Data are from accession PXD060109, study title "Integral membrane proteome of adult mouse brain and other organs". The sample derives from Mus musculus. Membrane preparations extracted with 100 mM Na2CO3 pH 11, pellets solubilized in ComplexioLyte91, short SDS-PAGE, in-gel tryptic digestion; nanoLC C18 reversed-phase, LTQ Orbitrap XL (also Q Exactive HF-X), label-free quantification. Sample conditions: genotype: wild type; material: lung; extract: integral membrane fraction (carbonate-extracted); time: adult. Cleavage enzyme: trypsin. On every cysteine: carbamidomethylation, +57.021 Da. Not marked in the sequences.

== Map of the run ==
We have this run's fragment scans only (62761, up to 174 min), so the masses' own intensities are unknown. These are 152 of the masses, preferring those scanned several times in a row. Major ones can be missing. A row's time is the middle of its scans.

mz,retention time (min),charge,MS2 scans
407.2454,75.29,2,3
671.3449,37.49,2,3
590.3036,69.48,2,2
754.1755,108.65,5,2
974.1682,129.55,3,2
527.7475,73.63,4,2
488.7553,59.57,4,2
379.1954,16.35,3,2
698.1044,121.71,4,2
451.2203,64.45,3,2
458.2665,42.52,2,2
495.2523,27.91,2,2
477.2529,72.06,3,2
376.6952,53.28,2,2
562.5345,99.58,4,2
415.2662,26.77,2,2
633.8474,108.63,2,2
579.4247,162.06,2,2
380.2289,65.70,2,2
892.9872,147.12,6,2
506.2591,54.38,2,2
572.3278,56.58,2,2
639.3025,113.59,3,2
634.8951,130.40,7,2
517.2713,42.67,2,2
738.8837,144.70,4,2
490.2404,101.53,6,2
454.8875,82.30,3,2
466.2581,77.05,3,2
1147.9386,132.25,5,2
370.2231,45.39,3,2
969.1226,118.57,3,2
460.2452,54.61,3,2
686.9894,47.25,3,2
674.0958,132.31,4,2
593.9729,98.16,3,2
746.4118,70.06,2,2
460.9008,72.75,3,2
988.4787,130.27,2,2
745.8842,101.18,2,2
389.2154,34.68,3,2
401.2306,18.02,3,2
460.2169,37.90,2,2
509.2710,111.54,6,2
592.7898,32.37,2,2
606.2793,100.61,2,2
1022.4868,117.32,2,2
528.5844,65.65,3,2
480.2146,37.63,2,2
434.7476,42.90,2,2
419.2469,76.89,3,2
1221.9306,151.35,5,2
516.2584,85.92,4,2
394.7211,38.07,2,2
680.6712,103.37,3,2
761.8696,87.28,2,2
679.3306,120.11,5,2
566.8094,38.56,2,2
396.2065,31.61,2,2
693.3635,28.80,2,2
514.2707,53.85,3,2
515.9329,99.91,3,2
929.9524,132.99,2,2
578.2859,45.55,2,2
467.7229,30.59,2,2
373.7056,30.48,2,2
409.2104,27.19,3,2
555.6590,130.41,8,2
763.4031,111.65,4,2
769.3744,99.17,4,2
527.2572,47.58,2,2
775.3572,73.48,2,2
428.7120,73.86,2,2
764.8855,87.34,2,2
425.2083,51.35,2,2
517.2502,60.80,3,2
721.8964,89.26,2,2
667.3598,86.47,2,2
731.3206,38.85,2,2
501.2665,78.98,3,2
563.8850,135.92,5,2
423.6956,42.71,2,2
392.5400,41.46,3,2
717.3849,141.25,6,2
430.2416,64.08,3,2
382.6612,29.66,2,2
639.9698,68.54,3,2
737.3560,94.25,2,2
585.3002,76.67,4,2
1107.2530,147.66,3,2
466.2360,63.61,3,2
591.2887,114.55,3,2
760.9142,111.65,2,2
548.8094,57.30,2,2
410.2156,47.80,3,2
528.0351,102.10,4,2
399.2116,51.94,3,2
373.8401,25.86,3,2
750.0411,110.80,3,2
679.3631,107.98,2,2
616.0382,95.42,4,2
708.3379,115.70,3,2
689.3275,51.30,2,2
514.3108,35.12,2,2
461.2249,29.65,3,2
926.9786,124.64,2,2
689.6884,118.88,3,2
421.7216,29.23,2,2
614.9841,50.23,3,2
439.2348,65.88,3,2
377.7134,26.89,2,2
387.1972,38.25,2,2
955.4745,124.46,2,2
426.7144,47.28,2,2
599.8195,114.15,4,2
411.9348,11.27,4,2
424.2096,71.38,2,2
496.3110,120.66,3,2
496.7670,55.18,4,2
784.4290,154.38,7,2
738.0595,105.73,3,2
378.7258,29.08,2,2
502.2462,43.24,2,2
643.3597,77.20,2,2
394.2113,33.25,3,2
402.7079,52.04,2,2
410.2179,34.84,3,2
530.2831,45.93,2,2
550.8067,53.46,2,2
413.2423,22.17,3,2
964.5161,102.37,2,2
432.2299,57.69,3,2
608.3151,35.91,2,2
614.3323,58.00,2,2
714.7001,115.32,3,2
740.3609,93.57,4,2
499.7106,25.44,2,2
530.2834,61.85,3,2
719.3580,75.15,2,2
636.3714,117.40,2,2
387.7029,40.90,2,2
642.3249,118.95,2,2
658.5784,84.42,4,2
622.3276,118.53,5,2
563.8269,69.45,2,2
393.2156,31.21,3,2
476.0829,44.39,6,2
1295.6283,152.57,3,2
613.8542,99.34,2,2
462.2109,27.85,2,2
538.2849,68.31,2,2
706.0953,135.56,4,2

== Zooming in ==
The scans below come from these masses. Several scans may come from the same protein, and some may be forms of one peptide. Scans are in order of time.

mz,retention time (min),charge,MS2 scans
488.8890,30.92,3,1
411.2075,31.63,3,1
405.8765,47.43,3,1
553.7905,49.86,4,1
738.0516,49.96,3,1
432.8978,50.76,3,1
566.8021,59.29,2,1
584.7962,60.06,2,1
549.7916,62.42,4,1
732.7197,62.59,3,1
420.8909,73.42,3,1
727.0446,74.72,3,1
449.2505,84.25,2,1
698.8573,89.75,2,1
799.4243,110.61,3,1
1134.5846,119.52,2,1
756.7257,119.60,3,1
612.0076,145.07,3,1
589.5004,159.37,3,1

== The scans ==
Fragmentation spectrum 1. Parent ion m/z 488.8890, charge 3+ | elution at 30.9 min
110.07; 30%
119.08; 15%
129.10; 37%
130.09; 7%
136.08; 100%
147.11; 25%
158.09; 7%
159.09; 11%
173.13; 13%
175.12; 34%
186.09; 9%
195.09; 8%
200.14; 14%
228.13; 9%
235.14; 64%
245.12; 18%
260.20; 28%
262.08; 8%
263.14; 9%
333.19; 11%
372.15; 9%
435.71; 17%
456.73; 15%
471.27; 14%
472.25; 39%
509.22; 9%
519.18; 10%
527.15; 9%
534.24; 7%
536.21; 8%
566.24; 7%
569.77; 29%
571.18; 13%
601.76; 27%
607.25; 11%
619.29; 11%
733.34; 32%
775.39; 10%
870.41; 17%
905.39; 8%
Proposed sequence: YVANM(ox)HGDETVGR
Certainty: 0.99
Runners-up: none in contention
From: Carboxypeptidase M (Cpm, Q80V42)
Annotation:
110.07; 30% <immonium H>
119.08; 15% <unknown>
129.10; 37% <unknown>
130.09; 7% <unknown>
136.08; 100% <immonium Y>
147.11; 25% <unknown>
158.09; 7% <y1-NH3>
159.09; 11% <unknown>
173.13; 13% <unknown>
175.12; 34% <y1>
186.09; 9% <int. AN>
195.09; 8% <int. HG>
200.14; 14% <unknown>
228.13; 9% <unknown>
235.14; 64% <a2>
245.12; 18% <b2-H2O>
260.20; 28% <unknown>
262.08; 8% <int. NM(ox)>
263.14; 9% <b2>
333.19; 11% <unknown>
372.15; 9% <unknown>
435.71; 17% <y8²⁺>
456.73; 15% <unknown>
471.27; 14% <unknown>
472.25; 39% <unknown>
509.22; 9% <y9²⁺>
519.18; 10% <unknown>
527.15; 9% <unknown>
534.24; 7% <y10-CH4SO²⁺>
536.21; 8% <unknown>
566.24; 7% <y10²⁺>
569.77; 29% <y11-CH4SO²⁺>
571.18; 13% <unknown>
601.76; 27% <y11²⁺>
607.25; 11% <unknown>
619.29; 11% <unknown>
733.34; 32% <y7>
775.39; 10% <unknown>
870.41; 17% <y8>
905.39; 8% <unknown>

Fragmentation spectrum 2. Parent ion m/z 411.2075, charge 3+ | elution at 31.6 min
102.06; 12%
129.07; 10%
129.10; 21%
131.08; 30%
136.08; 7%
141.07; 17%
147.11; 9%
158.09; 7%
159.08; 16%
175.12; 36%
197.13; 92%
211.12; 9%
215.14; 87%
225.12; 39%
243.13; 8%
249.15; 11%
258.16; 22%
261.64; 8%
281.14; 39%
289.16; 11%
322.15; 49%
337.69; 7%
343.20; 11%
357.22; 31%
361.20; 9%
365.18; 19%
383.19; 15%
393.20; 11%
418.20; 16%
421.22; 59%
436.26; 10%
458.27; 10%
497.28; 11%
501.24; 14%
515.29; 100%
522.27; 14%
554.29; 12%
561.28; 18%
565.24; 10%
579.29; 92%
Proposed sequence: KVDPNLM(ox)ENR
Certainty: 0.90
Runners-up: none in contention
From: Platelet endothelial cell adhesion molecule (Pecam1, Q08481)
Annotation:
102.06; 12% <immonium E>
129.07; 10% <unknown>
129.10; 21% <unknown>
131.08; 30% <unknown>
136.08; 7% <unknown>
141.07; 17% <unknown>
147.11; 9% <unknown>
158.09; 7% <y1-NH3>
159.08; 16% <unknown>
175.12; 36% <y1>
197.13; 92% <unknown>
211.12; 9% <unknown>
215.14; 87% <unknown>
225.12; 39% <unknown>
243.13; 8% <unknown>
249.15; 11% <unknown>
258.16; 22% <unknown>
261.64; 8% <unknown>
281.14; 39% <unknown>
289.16; 11% <y2>
322.15; 49% <unknown>
337.69; 7% <unknown>
343.20; 11% <b3>
357.22; 31% <unknown>
361.20; 9% <unknown>
365.18; 19% <unknown>
383.19; 15% <unknown>
393.20; 11% <unknown>
418.20; 16% <y3>
421.22; 59% <unknown>
436.26; 10% <unknown>
458.27; 10% <unknown>
497.28; 11% <unknown>
501.24; 14% <y4-CH4SO>
515.29; 100% <unknown>
522.27; 14% <unknown>
554.29; 12% <b5>
561.28; 18% <unknown>
565.24; 10% <y4>
579.29; 92% <unknown>

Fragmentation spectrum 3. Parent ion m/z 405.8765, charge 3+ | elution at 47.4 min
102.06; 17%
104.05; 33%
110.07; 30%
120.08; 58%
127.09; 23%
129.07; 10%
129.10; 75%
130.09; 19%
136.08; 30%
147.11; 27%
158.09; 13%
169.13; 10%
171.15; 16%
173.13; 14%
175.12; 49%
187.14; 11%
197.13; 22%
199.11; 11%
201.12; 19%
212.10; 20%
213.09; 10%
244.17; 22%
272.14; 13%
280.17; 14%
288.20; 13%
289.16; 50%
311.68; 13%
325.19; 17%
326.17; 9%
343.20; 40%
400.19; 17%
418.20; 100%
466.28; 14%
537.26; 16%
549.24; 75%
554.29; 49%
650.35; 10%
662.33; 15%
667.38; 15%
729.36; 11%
Relative to scan 2, the neutral mass is about 15.99 Da lighter. Recurring here: scan 2's b3, b5, y1, y2 and y3. Shifted by that mass: that scan's y4 to 549.24.
Proposed sequence: KVDPNLMENR
Certainty: 0.99
Runners-up: none in contention
From: Platelet endothelial cell adhesion molecule (Pecam1, Q08481)
Annotation:
102.06; 17% <immonium E>
104.05; 33% <immonium M>
110.07; 30% <unknown>
120.08; 58% <unknown>
127.09; 23% <unknown>
129.07; 10% <unknown>
129.10; 75% <unknown>
130.09; 19% <unknown>
136.08; 30% <unknown>
147.11; 27% <unknown>
158.09; 13% <y1-NH3>
169.13; 10% <unknown>
171.15; 16% <unknown>
173.13; 14% <unknown>
175.12; 49% <y1>
187.14; 11% <unknown>
197.13; 22% <unknown>
199.11; 11% <unknown>
201.12; 19% <unknown>
212.10; 20% <int. PN>
213.09; 10% <int. DP>
244.17; 22% <unknown>
272.14; 13% <y2-NH3>
280.17; 14% <unknown>
288.20; 13% <unknown>
289.16; 50% <y2>
311.68; 13% <unknown>
325.19; 17% <b3-H2O>
326.17; 9% <b3-NH3>
343.20; 40% <b3>
400.19; 17% <y3-H2O>
418.20; 100% <y3>
466.28; 14% <unknown>
537.26; 16% <b5-NH3>
549.24; 75% <y4>
554.29; 49% <b5>
650.35; 10% <b6-NH3>
662.33; 15% <y5>
667.38; 15% <b6>
729.36; 11% <unknown>

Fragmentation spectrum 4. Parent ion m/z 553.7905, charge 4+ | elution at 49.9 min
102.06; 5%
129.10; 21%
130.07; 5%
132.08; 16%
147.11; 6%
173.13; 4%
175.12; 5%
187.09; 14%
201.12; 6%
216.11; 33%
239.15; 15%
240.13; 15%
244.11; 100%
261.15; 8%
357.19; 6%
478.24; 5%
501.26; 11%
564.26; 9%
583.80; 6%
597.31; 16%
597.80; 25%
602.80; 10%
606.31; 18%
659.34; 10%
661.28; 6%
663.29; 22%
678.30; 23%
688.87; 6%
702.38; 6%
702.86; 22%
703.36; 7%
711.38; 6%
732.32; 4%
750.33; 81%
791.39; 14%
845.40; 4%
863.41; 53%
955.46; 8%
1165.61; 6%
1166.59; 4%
Proposed sequence: QKPVEM(ox)SRPAAPLLNSNSEK
Certainty: 0.90
Runners-up: none in contention
From: Platelet endothelial cell adhesion molecule (Pecam1, Q08481)
Annotation:
102.06; 5% <immonium E>
129.10; 21% <y1-H2O>
130.07; 5% <unknown>
132.08; 16% <unknown>
147.11; 6% <y1>
173.13; 4% <unknown>
175.12; 5% <unknown>
187.09; 14% <unknown>
201.12; 6% <unknown>
216.11; 33% <unknown>
239.15; 15% <b2-H2O>
240.13; 15% <b2-NH3>
244.11; 100% <unknown>
261.15; 8% <unknown>
357.19; 6% <b9³⁺>
478.24; 5% <b8-NH3²⁺>
501.26; 11% <y9²⁺>
564.26; 9% <y5>
583.80; 6% <unknown>
597.31; 16% <b11-H2O²⁺>
597.80; 25% <b11-NH3²⁺>
602.80; 10% <unknown>
606.31; 18% <b11²⁺>
659.34; 10% <unknown>
661.28; 6% <y6-NH3>
663.29; 22% <unknown>
678.30; 23% <y6>
688.87; 6% <unknown>
702.38; 6% <b13-H2O²⁺>
702.86; 22% <b13-NH3²⁺>
703.36; 7% <unknown>
711.38; 6% <b13²⁺>
732.32; 4% <unknown>
750.33; 81% <unknown>
791.39; 14% <y7>
845.40; 4% <unknown>
863.41; 53% <unknown>
955.46; 8% <b8-NH3>
1165.61; 6% <unknown>
1166.59; 4% <unknown>

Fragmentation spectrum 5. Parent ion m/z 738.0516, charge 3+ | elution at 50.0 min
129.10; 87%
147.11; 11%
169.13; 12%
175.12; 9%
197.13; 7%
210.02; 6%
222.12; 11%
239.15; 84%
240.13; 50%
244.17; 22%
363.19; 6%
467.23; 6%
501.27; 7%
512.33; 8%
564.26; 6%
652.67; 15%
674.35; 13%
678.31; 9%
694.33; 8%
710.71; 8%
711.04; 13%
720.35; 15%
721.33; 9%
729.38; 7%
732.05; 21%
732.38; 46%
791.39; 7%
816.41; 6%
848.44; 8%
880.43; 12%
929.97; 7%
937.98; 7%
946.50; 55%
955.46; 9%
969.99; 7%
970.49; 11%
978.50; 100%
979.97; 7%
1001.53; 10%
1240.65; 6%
The same neutral mass as scan 4, at another charge and at about the same time. Recurring here: that scan's y1, y5, y6, y7 and y9²⁺.
Proposed sequence: QKPVEM(ox)SRPAAPLLNSNSEK
Certainty: 0.99
Runners-up: none in contention
From: Platelet endothelial cell adhesion molecule (Pecam1, Q08481)
Annotation:
129.10; 87% <y1-H2O>
147.11; 11% <y1>
169.13; 12% <int. PV-CO>
175.12; 9% <unknown>
197.13; 7% <int. PV>
210.02; 6% <unknown>
222.12; 11% <unknown>
239.15; 84% <b2-H2O>
240.13; 50% <b2-NH3>
244.17; 22% <unknown>
363.19; 6% <y3>
467.23; 6% <unknown>
501.27; 7% <y9²⁺>
512.33; 8% <unknown>
564.26; 6% <y5>
652.67; 15% <y18³⁺>
674.35; 13% <unknown>
678.31; 9% <y6>
694.33; 8% <unknown>
710.71; 8% <unknown>
711.04; 13% <unknown>
720.35; 15% <unknown>
721.33; 9% <unknown>
729.38; 7% <unknown>
732.05; 21% <precursor-H2O³⁺>
732.38; 46% <precursor-NH3³⁺>
791.39; 7% <y7>
816.41; 6% <unknown>
848.44; 8% <y16-CH4SO²⁺>
880.43; 12% <y16²⁺>
929.97; 7% <y17²⁺>
937.98; 7% <unknown>
946.50; 55% <y18-CH4SO²⁺>
955.46; 9% <b8-NH3>
969.99; 7% <y18-NH3²⁺>
970.49; 11% <y18-NH3²⁺ 13C>
978.50; 100% <y18²⁺>
979.97; 7% <unknown>
1001.53; 10% <y9>
1240.65; 6% <y12>

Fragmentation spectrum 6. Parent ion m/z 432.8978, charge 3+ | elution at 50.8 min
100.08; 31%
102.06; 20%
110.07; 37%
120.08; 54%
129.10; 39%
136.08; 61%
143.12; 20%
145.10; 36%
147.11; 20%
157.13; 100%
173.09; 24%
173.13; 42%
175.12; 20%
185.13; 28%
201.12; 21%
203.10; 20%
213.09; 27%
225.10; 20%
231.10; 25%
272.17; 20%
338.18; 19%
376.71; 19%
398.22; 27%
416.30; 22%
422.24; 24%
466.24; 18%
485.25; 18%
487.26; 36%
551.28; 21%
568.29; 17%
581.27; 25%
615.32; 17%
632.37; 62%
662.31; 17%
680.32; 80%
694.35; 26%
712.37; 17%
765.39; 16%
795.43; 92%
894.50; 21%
Proposed sequence: ATETVYSEIRK
Certainty: 0.99
Runners-up: none in contention
From: Platelet endothelial cell adhesion molecule (Pecam1, Q08481)
Annotation:
100.08; 31% <unknown>
102.06; 20% <immonium E>
110.07; 37% <unknown>
120.08; 54% <unknown>
129.10; 39% <y1-H2O>
136.08; 61% <immonium Y>
143.12; 20% <unknown>
145.10; 36% <a2>
147.11; 20% <y1>
157.13; 100% <unknown>
173.09; 24% <b2>
173.13; 42% <unknown>
175.12; 20% <unknown>
185.13; 28% <unknown>
201.12; 21% <unknown>
203.10; 20% <unknown>
213.09; 27% <unknown>
225.10; 20% <unknown>
231.10; 25% <unknown>
272.17; 20% <unknown>
338.18; 19% <unknown>
376.71; 19% <unknown>
398.22; 27% <y6²⁺>
416.30; 22% <y3>
422.24; 24% <unknown>
466.24; 18% <unknown>
485.25; 18% <unknown>
487.26; 36% <unknown>
551.28; 21% <unknown>
568.29; 17% <unknown>
581.27; 25% <unknown>
615.32; 17% <unknown>
632.37; 62% <y5>
662.31; 17% <unknown>
680.32; 80% <unknown>
694.35; 26% <unknown>
712.37; 17% <unknown>
765.39; 16% <unknown>
795.43; 92% <y6>
894.50; 21% <y7>
Probably co-isolated: HSIFTPQTNPR, charge 3, m/z 433.23; its peaks: 175.12: y1 | 225.10: b2 | 272.17: y2 | 338.18: b3 | 485.25: b4 | 487.26: y4 | 615.32: y5 | 712.37: y6

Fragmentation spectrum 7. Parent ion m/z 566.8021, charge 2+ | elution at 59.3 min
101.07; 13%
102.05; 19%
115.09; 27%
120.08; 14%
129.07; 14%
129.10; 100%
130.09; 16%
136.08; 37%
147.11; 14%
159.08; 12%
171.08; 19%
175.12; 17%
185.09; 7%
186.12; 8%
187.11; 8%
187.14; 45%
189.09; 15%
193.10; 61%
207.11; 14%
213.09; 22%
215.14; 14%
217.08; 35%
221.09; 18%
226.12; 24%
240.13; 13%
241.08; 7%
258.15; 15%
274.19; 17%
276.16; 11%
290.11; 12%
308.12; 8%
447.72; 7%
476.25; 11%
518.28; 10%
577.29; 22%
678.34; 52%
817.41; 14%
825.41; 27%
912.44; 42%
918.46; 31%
Proposed sequence: TLTSNLNDVR
Certainty: 0.90
Runners-up: none in contention
From: Collectin-12 (Colec12, Q8K4Q8)
Annotation:
101.07; 13% <unknown>
102.05; 19% <unknown>
115.09; 27% <unknown>
120.08; 14% <unknown>
129.07; 14% <unknown>
129.10; 100% <unknown>
130.09; 16% <unknown>
136.08; 37% <unknown>
147.11; 14% <unknown>
159.08; 12% <unknown>
171.08; 19% <unknown>
175.12; 17% <y1>
185.09; 7% <unknown>
186.12; 8% <unknown>
187.11; 8% <unknown>
187.14; 45% <a2>
189.09; 15% <unknown>
193.10; 61% <unknown>
207.11; 14% <unknown>
213.09; 22% <unknown>
215.14; 14% <b2>
217.08; 35% <unknown>
221.09; 18% <unknown>
226.12; 24% <unknown>
240.13; 13% <unknown>
241.08; 7% <unknown>
258.15; 15% <unknown>
274.19; 17% <y2>
276.16; 11% <unknown>
290.11; 12% <unknown>
308.12; 8% <unknown>
447.72; 7% <unknown>
476.25; 11% <unknown>
518.28; 10% <unknown>
577.29; 22% <unknown>
678.34; 52% <unknown>
817.41; 14% <y7>
825.41; 27% <unknown>
912.44; 42% <unknown>
918.46; 31% <y8>
Probably co-isolated: GYSFTTTAER, charge 2, m/z 566.77; its peaks: 221.09: b2 | 308.12: b3 | 476.25: y4 | 577.29: y5 | 678.34: y6 | 825.41: y7 | 912.44: y8

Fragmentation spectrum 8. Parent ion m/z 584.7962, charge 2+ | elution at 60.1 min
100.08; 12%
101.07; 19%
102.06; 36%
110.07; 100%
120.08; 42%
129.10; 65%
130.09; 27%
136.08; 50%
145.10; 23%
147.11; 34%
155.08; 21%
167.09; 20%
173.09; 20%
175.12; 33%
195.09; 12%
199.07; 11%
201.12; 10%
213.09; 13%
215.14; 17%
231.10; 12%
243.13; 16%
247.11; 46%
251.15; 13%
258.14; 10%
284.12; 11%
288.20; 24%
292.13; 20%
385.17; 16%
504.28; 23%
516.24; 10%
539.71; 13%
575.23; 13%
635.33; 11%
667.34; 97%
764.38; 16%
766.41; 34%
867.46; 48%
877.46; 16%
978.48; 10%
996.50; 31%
Against scan 6, this peptide measures about 128.09 Da lighter. The peaks in common include that scan's b2. Moved by the same mass: scan 6's y3 to 288.20 (y2 here), y5 to 504.28 (y4 here), y6 to 667.34 (y5 here), y7 to 766.41 (y6 here).
Proposed sequence: ATETVYSEIR
Certainty: 0.99
Runners-up: none in contention
From: Platelet endothelial cell adhesion molecule (Pecam1, Q08481)
Annotation:
100.08; 12% <unknown>
101.07; 19% <unknown>
102.06; 36% <immonium E>
110.07; 100% <unknown>
120.08; 42% <unknown>
129.10; 65% <unknown>
130.09; 27% <unknown>
136.08; 50% <immonium Y>
145.10; 23% <a2>
147.11; 34% <unknown>
155.08; 21% <b2-H2O>
167.09; 20% <unknown>
173.09; 20% <b2>
175.12; 33% <y1>
195.09; 12% <unknown>
199.07; 11% <unknown>
201.12; 10% <int. TV>
213.09; 13% <int. TE-H2O>
215.14; 17% <int. EI-CO>
231.10; 12% <int. TE>
243.13; 16% <int. EI>
247.11; 46% <unknown>
251.15; 13% <unknown>
258.14; 10% <unknown>
284.12; 11% <b3-H2O>
288.20; 24% <y2>
292.13; 20% <unknown>
385.17; 16% <b4-H2O>
504.28; 23% <y4>
516.24; 10% <unknown>
539.71; 13% <unknown>
575.23; 13% <unknown>
635.33; 11% <unknown>
667.34; 97% <y5>
764.38; 16% <unknown>
766.41; 34% <y6>
867.46; 48% <y7>
877.46; 16% <unknown>
978.48; 10% <y8-H2O>
996.50; 31% <y8>

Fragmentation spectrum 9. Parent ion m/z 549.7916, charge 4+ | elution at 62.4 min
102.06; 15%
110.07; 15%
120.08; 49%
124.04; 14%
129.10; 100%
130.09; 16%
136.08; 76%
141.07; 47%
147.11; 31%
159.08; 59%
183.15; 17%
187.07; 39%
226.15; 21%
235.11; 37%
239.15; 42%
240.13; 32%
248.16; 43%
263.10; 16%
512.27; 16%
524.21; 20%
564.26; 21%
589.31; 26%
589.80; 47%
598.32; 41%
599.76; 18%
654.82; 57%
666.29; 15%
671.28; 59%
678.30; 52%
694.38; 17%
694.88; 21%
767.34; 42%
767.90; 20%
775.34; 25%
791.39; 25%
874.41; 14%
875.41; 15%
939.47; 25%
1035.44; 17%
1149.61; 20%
Compared with scan 4, the neutral mass is about 16.00 Da lighter. Recurring here: that scan's y1, y5, y6 and y7. Shifted by that mass, divided by the ion's charge: that scan's b11²⁺ to 598.32.
Proposed sequence: QKPVEMSRPAAPLLNSNSEK
Certainty: 0.90
Runners-up: none in contention
From: Platelet endothelial cell adhesion molecule (Pecam1, Q08481)
Annotation:
102.06; 15% <immonium E>
110.07; 15% <unknown>
120.08; 49% <b2-H2O²⁺>
124.04; 14% <unknown>
129.10; 100% <y1-H2O>
130.09; 16% <y1-NH3>
136.08; 76% <unknown>
141.07; 47% <unknown>
147.11; 31% <y1>
159.08; 59% <unknown>
183.15; 17% <unknown>
187.07; 39% <unknown>
226.15; 21% <unknown>
235.11; 37% <unknown>
239.15; 42% <b2-H2O>
240.13; 32% <b2-NH3>
248.16; 43% <unknown>
263.10; 16% <unknown>
512.27; 16% <unknown>
524.21; 20% <unknown>
564.26; 21% <y5>
589.31; 26% <b11-H2O²⁺>
589.80; 47% <b11-NH3²⁺>
598.32; 41% <b11²⁺>
599.76; 18% <unknown>
654.82; 57% <unknown>
666.29; 15% <unknown>
671.28; 59% <unknown>
678.30; 52% <y6>
694.38; 17% <b13-H2O²⁺>
694.88; 21% <b13-NH3²⁺>
767.34; 42% <unknown>
767.90; 20% <unknown>
775.34; 25% <unknown>
791.39; 25% <y7>
874.41; 14% <unknown>
875.41; 15% <unknown>
939.47; 25% <b8-NH3>
1035.44; 17% <unknown>
1149.61; 20% <unknown>

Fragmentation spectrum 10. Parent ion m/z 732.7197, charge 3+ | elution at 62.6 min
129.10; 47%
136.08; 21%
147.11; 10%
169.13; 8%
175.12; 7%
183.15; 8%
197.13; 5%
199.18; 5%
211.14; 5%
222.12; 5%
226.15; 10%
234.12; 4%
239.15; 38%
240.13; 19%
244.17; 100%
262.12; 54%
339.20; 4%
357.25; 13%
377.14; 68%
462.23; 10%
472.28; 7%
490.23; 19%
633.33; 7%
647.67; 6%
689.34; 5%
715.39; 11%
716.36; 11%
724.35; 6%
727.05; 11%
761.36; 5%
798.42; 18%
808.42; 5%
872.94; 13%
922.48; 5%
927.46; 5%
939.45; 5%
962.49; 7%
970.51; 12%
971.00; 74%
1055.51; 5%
Proposed sequence: QKPVEMSRPAAPLLNSNSEK
Certainty: 0.60
Runners-up: none in contention
From: Platelet endothelial cell adhesion molecule (Pecam1, Q08481), if the peptide is right
Annotation:
129.10; 47% <y1-H2O>
136.08; 21% <unknown>
147.11; 10% <y1>
169.13; 8% <unknown>
175.12; 7% <unknown>
183.15; 8% <unknown>
197.13; 5% <unknown>
199.18; 5% <unknown>
211.14; 5% <unknown>
222.12; 5% <unknown>
226.15; 10% <unknown>
234.12; 4% <unknown>
239.15; 38% <b2-H2O>
240.13; 19% <b2-NH3>
244.17; 100% <unknown>
262.12; 54% <unknown>
339.20; 4% <unknown>
357.25; 13% <unknown>
377.14; 68% <unknown>
462.23; 10% <unknown>
472.28; 7% <unknown>
490.23; 19% <unknown>
633.33; 7% <unknown>
647.67; 6% <unknown>
689.34; 5% <unknown>
715.39; 11% <unknown>
716.36; 11% <unknown>
724.35; 6% <unknown>
727.05; 11% <precursor-NH3³⁺>
761.36; 5% <unknown>
798.42; 18% <unknown>
808.42; 5% <b15-NH3²⁺>
872.94; 13% <unknown>
922.48; 5% <unknown>
927.46; 5% <unknown>
939.45; 5% <unknown>
962.49; 7% <unknown>
970.51; 12% <y18²⁺>
971.00; 74% <unknown>
1055.51; 5% <unknown>

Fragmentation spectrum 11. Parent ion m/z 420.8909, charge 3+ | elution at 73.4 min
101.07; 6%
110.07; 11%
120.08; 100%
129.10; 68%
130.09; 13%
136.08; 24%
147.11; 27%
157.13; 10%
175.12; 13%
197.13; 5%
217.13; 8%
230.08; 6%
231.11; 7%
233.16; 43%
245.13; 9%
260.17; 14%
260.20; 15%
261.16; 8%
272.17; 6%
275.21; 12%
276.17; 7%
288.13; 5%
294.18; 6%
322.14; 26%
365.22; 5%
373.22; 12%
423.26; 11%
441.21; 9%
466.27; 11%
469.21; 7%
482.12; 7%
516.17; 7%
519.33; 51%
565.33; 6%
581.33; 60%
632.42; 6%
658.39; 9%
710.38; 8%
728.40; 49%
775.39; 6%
Proposed sequence: NDNGDLLPFKK
Certainty: 0.99
Runners-up: none in contention
From: 1-acyl-sn-glycerol-3-phosphate acyltransferase beta (Agpat2, Q8K3K7)
Annotation:
101.07; 6% <unknown>
110.07; 11% <unknown>
120.08; 100% <immonium F>
129.10; 68% <y1-H2O>
130.09; 13% <y1-NH3>
136.08; 24% <unknown>
147.11; 27% <y1>
157.13; 10% <unknown>
175.12; 13% <unknown>
197.13; 5% <unknown>
217.13; 8% <unknown>
230.08; 6% <b2>
231.11; 7% <unknown>
233.16; 43% <unknown>
245.13; 9% <unknown>
260.17; 14% <y4²⁺>
260.20; 15% <unknown>
261.16; 8% <unknown>
272.17; 6% <unknown>
275.21; 12% <y2>
276.17; 7% <unknown>
288.13; 5% <unknown>
294.18; 6% <unknown>
322.14; 26% <unknown>
365.22; 5% <unknown>
373.22; 12% <int. PFK>
423.26; 11% <unknown>
441.21; 9% <unknown>
466.27; 11% <unknown>
469.21; 7% <unknown>
482.12; 7% <unknown>
516.17; 7% <b5>
519.33; 51% <y4>
565.33; 6% <unknown>
581.33; 60% <unknown>
632.42; 6% <y5>
658.39; 9% <unknown>
710.38; 8% <unknown>
728.40; 49% <unknown>
775.39; 6% <unknown>

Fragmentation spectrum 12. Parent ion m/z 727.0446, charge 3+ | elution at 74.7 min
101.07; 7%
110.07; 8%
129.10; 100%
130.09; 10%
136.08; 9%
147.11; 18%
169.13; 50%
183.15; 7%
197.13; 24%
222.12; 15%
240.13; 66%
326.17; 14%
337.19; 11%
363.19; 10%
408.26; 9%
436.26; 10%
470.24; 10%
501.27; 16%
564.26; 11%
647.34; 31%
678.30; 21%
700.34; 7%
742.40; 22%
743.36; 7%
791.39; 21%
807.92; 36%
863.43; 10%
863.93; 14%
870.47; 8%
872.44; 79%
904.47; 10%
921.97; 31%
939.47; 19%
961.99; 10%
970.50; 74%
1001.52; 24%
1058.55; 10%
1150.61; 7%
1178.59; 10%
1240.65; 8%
Compared with scan 9, the neutral mass is about 17.03 Da lighter. Shared peaks include scan 9's y1, y5, y6 and y7.
Proposed sequence: (pyro)-QKPVEMSRPAAPLLNSNSEK
Certainty: 0.99
Runners-up: none in contention
From: Platelet endothelial cell adhesion molecule (Pecam1, Q08481)
Annotation:
101.07; 7% <immonium Q>
110.07; 8% <unknown>
129.10; 100% <y1-H2O>
130.09; 10% <y1-NH3>
136.08; 9% <unknown>
147.11; 18% <y1>
169.13; 50% <int. PV-CO>
183.15; 7% <unknown>
197.13; 24% <int. PV>
222.12; 15% <b2-H2O>
240.13; 66% <b2>
326.17; 14% <int. PVE>
337.19; 11% <b3>
363.19; 10% <y3>
408.26; 9% <a4>
436.26; 10% <b4>
470.24; 10% <b8²⁺>
501.27; 16% <y9²⁺>
564.26; 11% <y5>
647.34; 31% <y18³⁺>
678.30; 21% <y6>
700.34; 7% <int. PVEMSR>
742.40; 22% <y14²⁺>
743.36; 7% <unknown>
791.39; 21% <y7>
807.92; 36% <y15²⁺>
863.43; 10% <y16-H2O²⁺>
863.93; 14% <y16-NH3²⁺>
870.47; 8% <unknown>
872.44; 79% <y16²⁺>
904.47; 10% <y8>
921.97; 31% <y17²⁺>
939.47; 19% <b8>
961.99; 10% <y18-NH3²⁺>
970.50; 74% <y18²⁺>
1001.52; 24% <y9>
1058.55; 10% <unknown>
1150.61; 7% <a11>
1178.59; 10% <b11>
1240.65; 8% <y12>

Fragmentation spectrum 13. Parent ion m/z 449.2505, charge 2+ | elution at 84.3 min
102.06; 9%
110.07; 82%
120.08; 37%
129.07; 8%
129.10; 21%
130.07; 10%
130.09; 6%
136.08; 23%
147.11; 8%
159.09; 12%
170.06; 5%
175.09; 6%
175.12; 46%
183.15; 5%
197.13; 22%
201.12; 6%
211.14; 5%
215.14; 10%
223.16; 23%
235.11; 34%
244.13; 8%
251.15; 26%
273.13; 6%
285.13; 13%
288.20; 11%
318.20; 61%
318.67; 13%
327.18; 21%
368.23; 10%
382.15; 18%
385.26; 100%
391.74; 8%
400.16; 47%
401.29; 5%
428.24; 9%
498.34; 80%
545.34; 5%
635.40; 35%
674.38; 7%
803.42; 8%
Proposed sequence: DFHLPLR
Certainty: 0.99
Runners-up: none in contention
From: Carboxypeptidase M (Cpm, Q80V42)
Annotation:
102.06; 9% <unknown>
110.07; 82% <immonium H>
120.08; 37% <immonium F>
129.07; 8% <unknown>
129.10; 21% <unknown>
130.07; 10% <unknown>
130.09; 6% <unknown>
136.08; 23% <unknown>
147.11; 8% <unknown>
159.09; 12% <unknown>
170.06; 5% <unknown>
175.09; 6% <unknown>
175.12; 46% <y1>
183.15; 5% <int. LP-CO>
197.13; 22% <unknown>
201.12; 6% <unknown>
211.14; 5% <int. LP>
215.14; 10% <unknown>
223.16; 23% <int. HL-CO>
235.11; 34% <a2>
244.13; 8% <unknown>
251.15; 26% <int. HL>
273.13; 6% <unknown>
285.13; 13% <int. FH>
288.20; 11% <y2>
318.20; 61% <y5²⁺>
318.67; 13% <unknown>
327.18; 21% <unknown>
368.23; 10% <y3-NH3>
382.15; 18% <b3-H2O>
385.26; 100% <y3>
391.74; 8% <y6²⁺>
400.16; 47% <b3>
401.29; 5% <unknown>
428.24; 9% <unknown>
498.34; 80% <y4>
545.34; 5% <unknown>
635.40; 35% <y5>
674.38; 7% <unknown>
803.42; 8% <unknown>

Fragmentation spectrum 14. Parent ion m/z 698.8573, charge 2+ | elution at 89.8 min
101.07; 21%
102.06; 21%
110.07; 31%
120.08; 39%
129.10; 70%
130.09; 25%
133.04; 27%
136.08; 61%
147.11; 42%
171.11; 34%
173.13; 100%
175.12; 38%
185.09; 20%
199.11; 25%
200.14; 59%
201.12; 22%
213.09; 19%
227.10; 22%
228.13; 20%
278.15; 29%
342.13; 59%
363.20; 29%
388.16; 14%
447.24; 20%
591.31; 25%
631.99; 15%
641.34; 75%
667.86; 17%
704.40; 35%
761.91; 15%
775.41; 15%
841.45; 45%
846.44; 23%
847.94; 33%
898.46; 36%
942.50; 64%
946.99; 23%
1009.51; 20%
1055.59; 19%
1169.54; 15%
Proposed sequence: DPEITHLIDSTR
Certainty: 0.99
Runners-up: none in contention
From: Carboxypeptidase M (Cpm, Q80V42)
Annotation:
101.07; 21% <unknown>
102.06; 21% <immonium E>
110.07; 31% <immonium H>
120.08; 39% <unknown>
129.10; 70% <unknown>
130.09; 25% <unknown>
133.04; 27% <unknown>
136.08; 61% <unknown>
147.11; 42% <unknown>
171.11; 34% <unknown>
173.13; 100% <unknown>
175.12; 38% <y1>
185.09; 20% <a2>
199.11; 25% <unknown>
200.14; 59% <unknown>
201.12; 22% <unknown>
213.09; 19% <b2>
227.10; 22% <unknown>
228.13; 20% <unknown>
278.15; 29% <unknown>
342.13; 59% <b3>
363.20; 29% <y3>
388.16; 14% <unknown>
447.24; 20% <unknown>
591.31; 25% <y5>
631.99; 15% <unknown>
641.34; 75% <y11²⁺>
667.86; 17% <unknown>
704.40; 35% <y6>
761.91; 15% <unknown>
775.41; 15% <unknown>
841.45; 45% <y7>
846.44; 23% <unknown>
847.94; 33% <unknown>
898.46; 36% <unknown>
942.50; 64% <y8>
946.99; 23% <unknown>
1009.51; 20% <unknown>
1055.59; 19% <y9>
1169.54; 15% <unknown>

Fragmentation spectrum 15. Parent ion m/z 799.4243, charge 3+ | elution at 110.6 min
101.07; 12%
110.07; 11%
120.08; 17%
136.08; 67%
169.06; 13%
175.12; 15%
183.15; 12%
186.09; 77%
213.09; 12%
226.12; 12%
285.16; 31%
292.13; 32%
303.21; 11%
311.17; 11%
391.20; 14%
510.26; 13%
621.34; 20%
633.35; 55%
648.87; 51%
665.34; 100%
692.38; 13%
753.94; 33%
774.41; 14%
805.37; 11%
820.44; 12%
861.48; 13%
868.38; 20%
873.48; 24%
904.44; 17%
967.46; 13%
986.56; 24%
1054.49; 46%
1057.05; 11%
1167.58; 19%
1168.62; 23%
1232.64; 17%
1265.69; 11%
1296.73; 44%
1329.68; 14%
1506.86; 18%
Proposed sequence: GQVFDQSGAPLPNVIVEVQDRK
Certainty: 0.90
Runners-up: none in contention
From: Carboxypeptidase M (Cpm, Q80V42)
Annotation:
101.07; 12% <immonium Q>
110.07; 11% <unknown>
120.08; 17% <immonium F>
136.08; 67% <unknown>
169.06; 13% <b2-NH3>
175.12; 15% <unknown>
183.15; 12% <unknown>
186.09; 77% <b2>
213.09; 12% <unknown>
226.12; 12% <int. GAP>
285.16; 31% <b3>
292.13; 32% <unknown>
303.21; 11% <y2>
311.17; 11% <int. PNV>
391.20; 14% <unknown>
510.26; 13% <unknown>
621.34; 20% <unknown>
633.35; 55% <unknown>
648.87; 51% <y11²⁺>
665.34; 100% <unknown>
692.38; 13% <unknown>
753.94; 33% <y13²⁺>
774.41; 14% <y6>
805.37; 11% <unknown>
820.44; 12% <unknown>
861.48; 13% <y16²⁺>
868.38; 20% <unknown>
873.48; 24% <y7>
904.44; 17% <unknown>
967.46; 13% <unknown>
986.56; 24% <y8>
1054.49; 46% <unknown>
1057.05; 11% <unknown>
1167.58; 19% <unknown>
1168.62; 23% <unknown>
1232.64; 17% <unknown>
1265.69; 11% <unknown>
1296.73; 44% <y11>
1329.68; 14% <unknown>
1506.86; 18% <y13>
Probably co-isolated: YQVLDGEVYPPSVEQASVLM(ox)R, charge 3, m/z 799.40; its peaks: 175.12: y1 | 292.13: b2 | 621.34: y5 | 805.37: b7 | 820.44: y7 | 904.44: b8 | 1232.64: y11 | 1329.68: y12

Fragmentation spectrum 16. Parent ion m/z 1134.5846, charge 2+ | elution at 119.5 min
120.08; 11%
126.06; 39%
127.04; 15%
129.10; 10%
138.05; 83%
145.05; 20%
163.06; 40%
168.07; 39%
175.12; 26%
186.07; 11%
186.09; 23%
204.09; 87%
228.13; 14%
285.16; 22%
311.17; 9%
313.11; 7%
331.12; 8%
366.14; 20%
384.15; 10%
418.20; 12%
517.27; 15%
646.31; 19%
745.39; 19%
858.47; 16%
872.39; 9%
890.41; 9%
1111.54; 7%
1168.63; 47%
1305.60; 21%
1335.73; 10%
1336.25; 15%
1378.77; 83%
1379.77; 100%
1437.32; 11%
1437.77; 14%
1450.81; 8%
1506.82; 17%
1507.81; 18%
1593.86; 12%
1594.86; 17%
Compared with scan 15, this peptide measures about 128.10 Da lighter. Recurring here: scan 15's b2 and b3. Shifted by that mass: that scan's y2 to 175.12 (y1 here), y6 to 646.31 (y5 here), y7 to 745.39 (y6 here), y8 to 858.47 (y7 here), y11 to 1168.63 (y10 here).
Proposed sequence: GQVFDQSGAPLPNVIVEVQDR
Certainty: 0.99
Runners-up: none in contention
From: Carboxypeptidase M (Cpm, Q80V42)
Annotation:
120.08; 11% <immonium F>
126.06; 39% <unknown>
127.04; 15% <unknown>
129.10; 10% <unknown>
138.05; 83% <unknown>
145.05; 20% <unknown>
163.06; 40% <unknown>
168.07; 39% <unknown>
175.12; 26% <y1>
186.07; 11% <unknown>
186.09; 23% <b2>
204.09; 87% <unknown>
228.13; 14% <unknown>
285.16; 22% <b3>
311.17; 9% <int. PNV>
313.11; 7% <int. DQS-H2O>
331.12; 8% <int. DQS>
366.14; 20% <unknown>
384.15; 10% <unknown>
418.20; 12% <y3>
517.27; 15% <y4>
646.31; 19% <y5>
745.39; 19% <y6>
858.47; 16% <y7>
872.39; 9% <b9-H2O>
890.41; 9% <b9>
1111.54; 7% <unknown>
1168.63; 47% <y10>
1305.60; 21% <unknown>
1335.73; 10% <unknown>
1336.25; 15% <unknown>
1378.77; 83% <y12>
1379.77; 100% <y12 13C>
1437.32; 11% <unknown>
1437.77; 14% <unknown>
1450.81; 8% <unknown>
1506.82; 17% <y14>
1507.81; 18% <unknown>
1593.86; 12% <y15>
1594.86; 17% <y15 13C>

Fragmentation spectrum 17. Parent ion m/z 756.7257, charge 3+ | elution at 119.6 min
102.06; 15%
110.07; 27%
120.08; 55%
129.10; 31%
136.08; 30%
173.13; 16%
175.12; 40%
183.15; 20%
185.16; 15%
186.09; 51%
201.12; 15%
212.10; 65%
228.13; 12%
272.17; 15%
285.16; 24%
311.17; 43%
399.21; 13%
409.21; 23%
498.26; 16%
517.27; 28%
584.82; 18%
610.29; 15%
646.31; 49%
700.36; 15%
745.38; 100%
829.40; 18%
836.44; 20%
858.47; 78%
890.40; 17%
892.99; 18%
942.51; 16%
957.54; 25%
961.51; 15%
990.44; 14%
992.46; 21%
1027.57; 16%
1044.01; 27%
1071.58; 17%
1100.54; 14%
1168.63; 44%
Same neutral mass as scan 16, at another charge and at about the same time. The peaks in common include that scan's b3, b9, y1, y4, y5, y6, y7 and y10.
Proposed sequence: GQVFDQSGAPLPNVIVEVQDR
Certainty: 0.99
Runners-up: none in contention
From: Carboxypeptidase M (Cpm, Q80V42)
Annotation:
102.06; 15% <immonium E>
110.07; 27% <unknown>
120.08; 55% <immonium F>
129.10; 31% <unknown>
136.08; 30% <unknown>
173.13; 16% <unknown>
175.12; 40% <y1>
183.15; 20% <unknown>
185.16; 15% <unknown>
186.09; 51% <b2>
201.12; 15% <unknown>
212.10; 65% <int. PN>
228.13; 12% <int. QV>
272.17; 15% <unknown>
285.16; 24% <b3>
311.17; 43% <int. PNV>
399.21; 13% <unknown>
409.21; 23% <unknown>
498.26; 16% <unknown>
517.27; 28% <y4>
584.82; 18% <y10²⁺>
610.29; 15% <unknown>
646.31; 49% <y5>
700.36; 15% <unknown>
745.38; 100% <y6>
829.40; 18% <unknown>
836.44; 20% <unknown>
858.47; 78% <y7>
890.40; 17% <b9>
892.99; 18% <unknown>
942.51; 16% <unknown>
957.54; 25% <y8>
961.51; 15% <unknown>
990.44; 14% <unknown>
992.46; 21% <unknown>
1027.57; 16% <unknown>
1044.01; 27% <unknown>
1071.58; 17% <y9>
1100.54; 14% <b11>
1168.63; 44% <y10>

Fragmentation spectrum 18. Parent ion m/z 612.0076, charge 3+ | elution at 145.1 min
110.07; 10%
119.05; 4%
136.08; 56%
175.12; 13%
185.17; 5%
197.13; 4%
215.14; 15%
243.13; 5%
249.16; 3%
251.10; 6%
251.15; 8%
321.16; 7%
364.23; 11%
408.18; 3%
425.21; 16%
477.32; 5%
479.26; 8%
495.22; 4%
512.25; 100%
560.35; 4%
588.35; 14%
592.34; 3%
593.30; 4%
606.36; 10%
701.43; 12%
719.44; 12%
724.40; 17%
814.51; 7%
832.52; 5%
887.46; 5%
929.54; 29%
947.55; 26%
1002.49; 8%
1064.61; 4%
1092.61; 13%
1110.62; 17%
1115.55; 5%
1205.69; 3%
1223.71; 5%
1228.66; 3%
Proposed sequence: ELLLHLIDYLVSSYR
Certainty: 0.99
Runners-up: none in contention
From: Carboxypeptidase M (Cpm, Q80V42)
Annotation:
110.07; 10% <immonium H>
119.05; 4% <unknown>
136.08; 56% <immonium Y>
175.12; 13% <y1>
185.17; 5% <unknown>
197.13; 4% <unknown>
215.14; 15% <a2>
243.13; 5% <b2>
249.16; 3% <unknown>
251.10; 6% <int. SY>
251.15; 8% <int. LH>
321.16; 7% <y2-NH3>
364.23; 11% <int. LLH>
408.18; 3% <y3-NH3>
425.21; 16% <y3>
477.32; 5% <int. LLLH>
479.26; 8% <int. HLID>
495.22; 4% <y4-NH3>
512.25; 100% <y4>
560.35; 4% <unknown>
588.35; 14% <b5-H2O>
592.34; 3% <unknown>
593.30; 4% <y5-H2O>
606.36; 10% <b5>
701.43; 12% <b6-H2O>
719.44; 12% <b6>
724.40; 17% <y6>
814.51; 7% <b7-H2O>
832.52; 5% <b7>
887.46; 5% <y7>
929.54; 29% <b8-H2O>
947.55; 26% <b8>
1002.49; 8% <y8>
1064.61; 4% <unknown>
1092.61; 13% <b9-H2O>
1110.62; 17% <b9>
1115.55; 5% <unknown>
1205.69; 3% <b10-H2O>
1223.71; 5% <b10>
1228.66; 3% <y10>

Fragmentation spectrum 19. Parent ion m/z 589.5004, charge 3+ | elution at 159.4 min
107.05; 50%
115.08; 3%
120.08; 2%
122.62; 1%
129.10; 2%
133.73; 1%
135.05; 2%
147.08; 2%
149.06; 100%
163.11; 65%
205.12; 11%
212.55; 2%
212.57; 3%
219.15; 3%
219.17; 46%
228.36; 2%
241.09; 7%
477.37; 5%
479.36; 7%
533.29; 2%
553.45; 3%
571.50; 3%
Proposed sequence: unassigned

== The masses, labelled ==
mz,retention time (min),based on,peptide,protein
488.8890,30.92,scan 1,YVANM(ox)HGDETVGR,Cpm
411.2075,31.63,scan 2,KVDPNLM(ox)ENR,Pecam1
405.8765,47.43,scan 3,KVDPNLMENR,Pecam1
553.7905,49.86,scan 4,QKPVEM(ox)SRPAAPLLNSNSEK,Pecam1
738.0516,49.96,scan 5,QKPVEM(ox)SRPAAPLLNSNSEK,Pecam1
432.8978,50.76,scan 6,ATETVYSEIRK,Pecam1
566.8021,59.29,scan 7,TLTSNLNDVR,Colec12
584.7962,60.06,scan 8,ATETVYSEIR,Pecam1
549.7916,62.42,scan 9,QKPVEMSRPAAPLLNSNSEK,Pecam1
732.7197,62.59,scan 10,QKPVEMSRPAAPLLNSNSEK (uncertain),"Pecam1, if the peptide is right"
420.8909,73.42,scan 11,NDNGDLLPFKK,Agpat2
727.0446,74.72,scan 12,(pyro)-QKPVEMSRPAAPLLNSNSEK,Pecam1
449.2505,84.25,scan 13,DFHLPLR,Cpm
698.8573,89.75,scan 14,DPEITHLIDSTR,Cpm
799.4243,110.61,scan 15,GQVFDQSGAPLPNVIVEVQDRK,Cpm
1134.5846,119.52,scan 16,GQVFDQSGAPLPNVIVEVQDR,Cpm
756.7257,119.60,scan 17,GQVFDQSGAPLPNVIVEVQDR,Cpm
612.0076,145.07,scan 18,ELLLHLIDYLVSSYR,Cpm
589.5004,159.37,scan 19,not assigned,-

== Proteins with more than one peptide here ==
- Scans 1, 13, 14, 15, 16, 17 and 18: 6 peptides of Carboxypeptidase M (Cpm, Q80V42). These scans cover residues 78-105, 107-118, 317-338 and 391-397 of its 443 residues.
- Scans 2, 3, 4, 5, 6, 8, 9 and 12: 4 peptides of Platelet endothelial cell adhesion molecule (Pecam1, Q08481). These scans cover residues 621-640 and 697-716 of its 727 residues. Scan 10 may belong here too.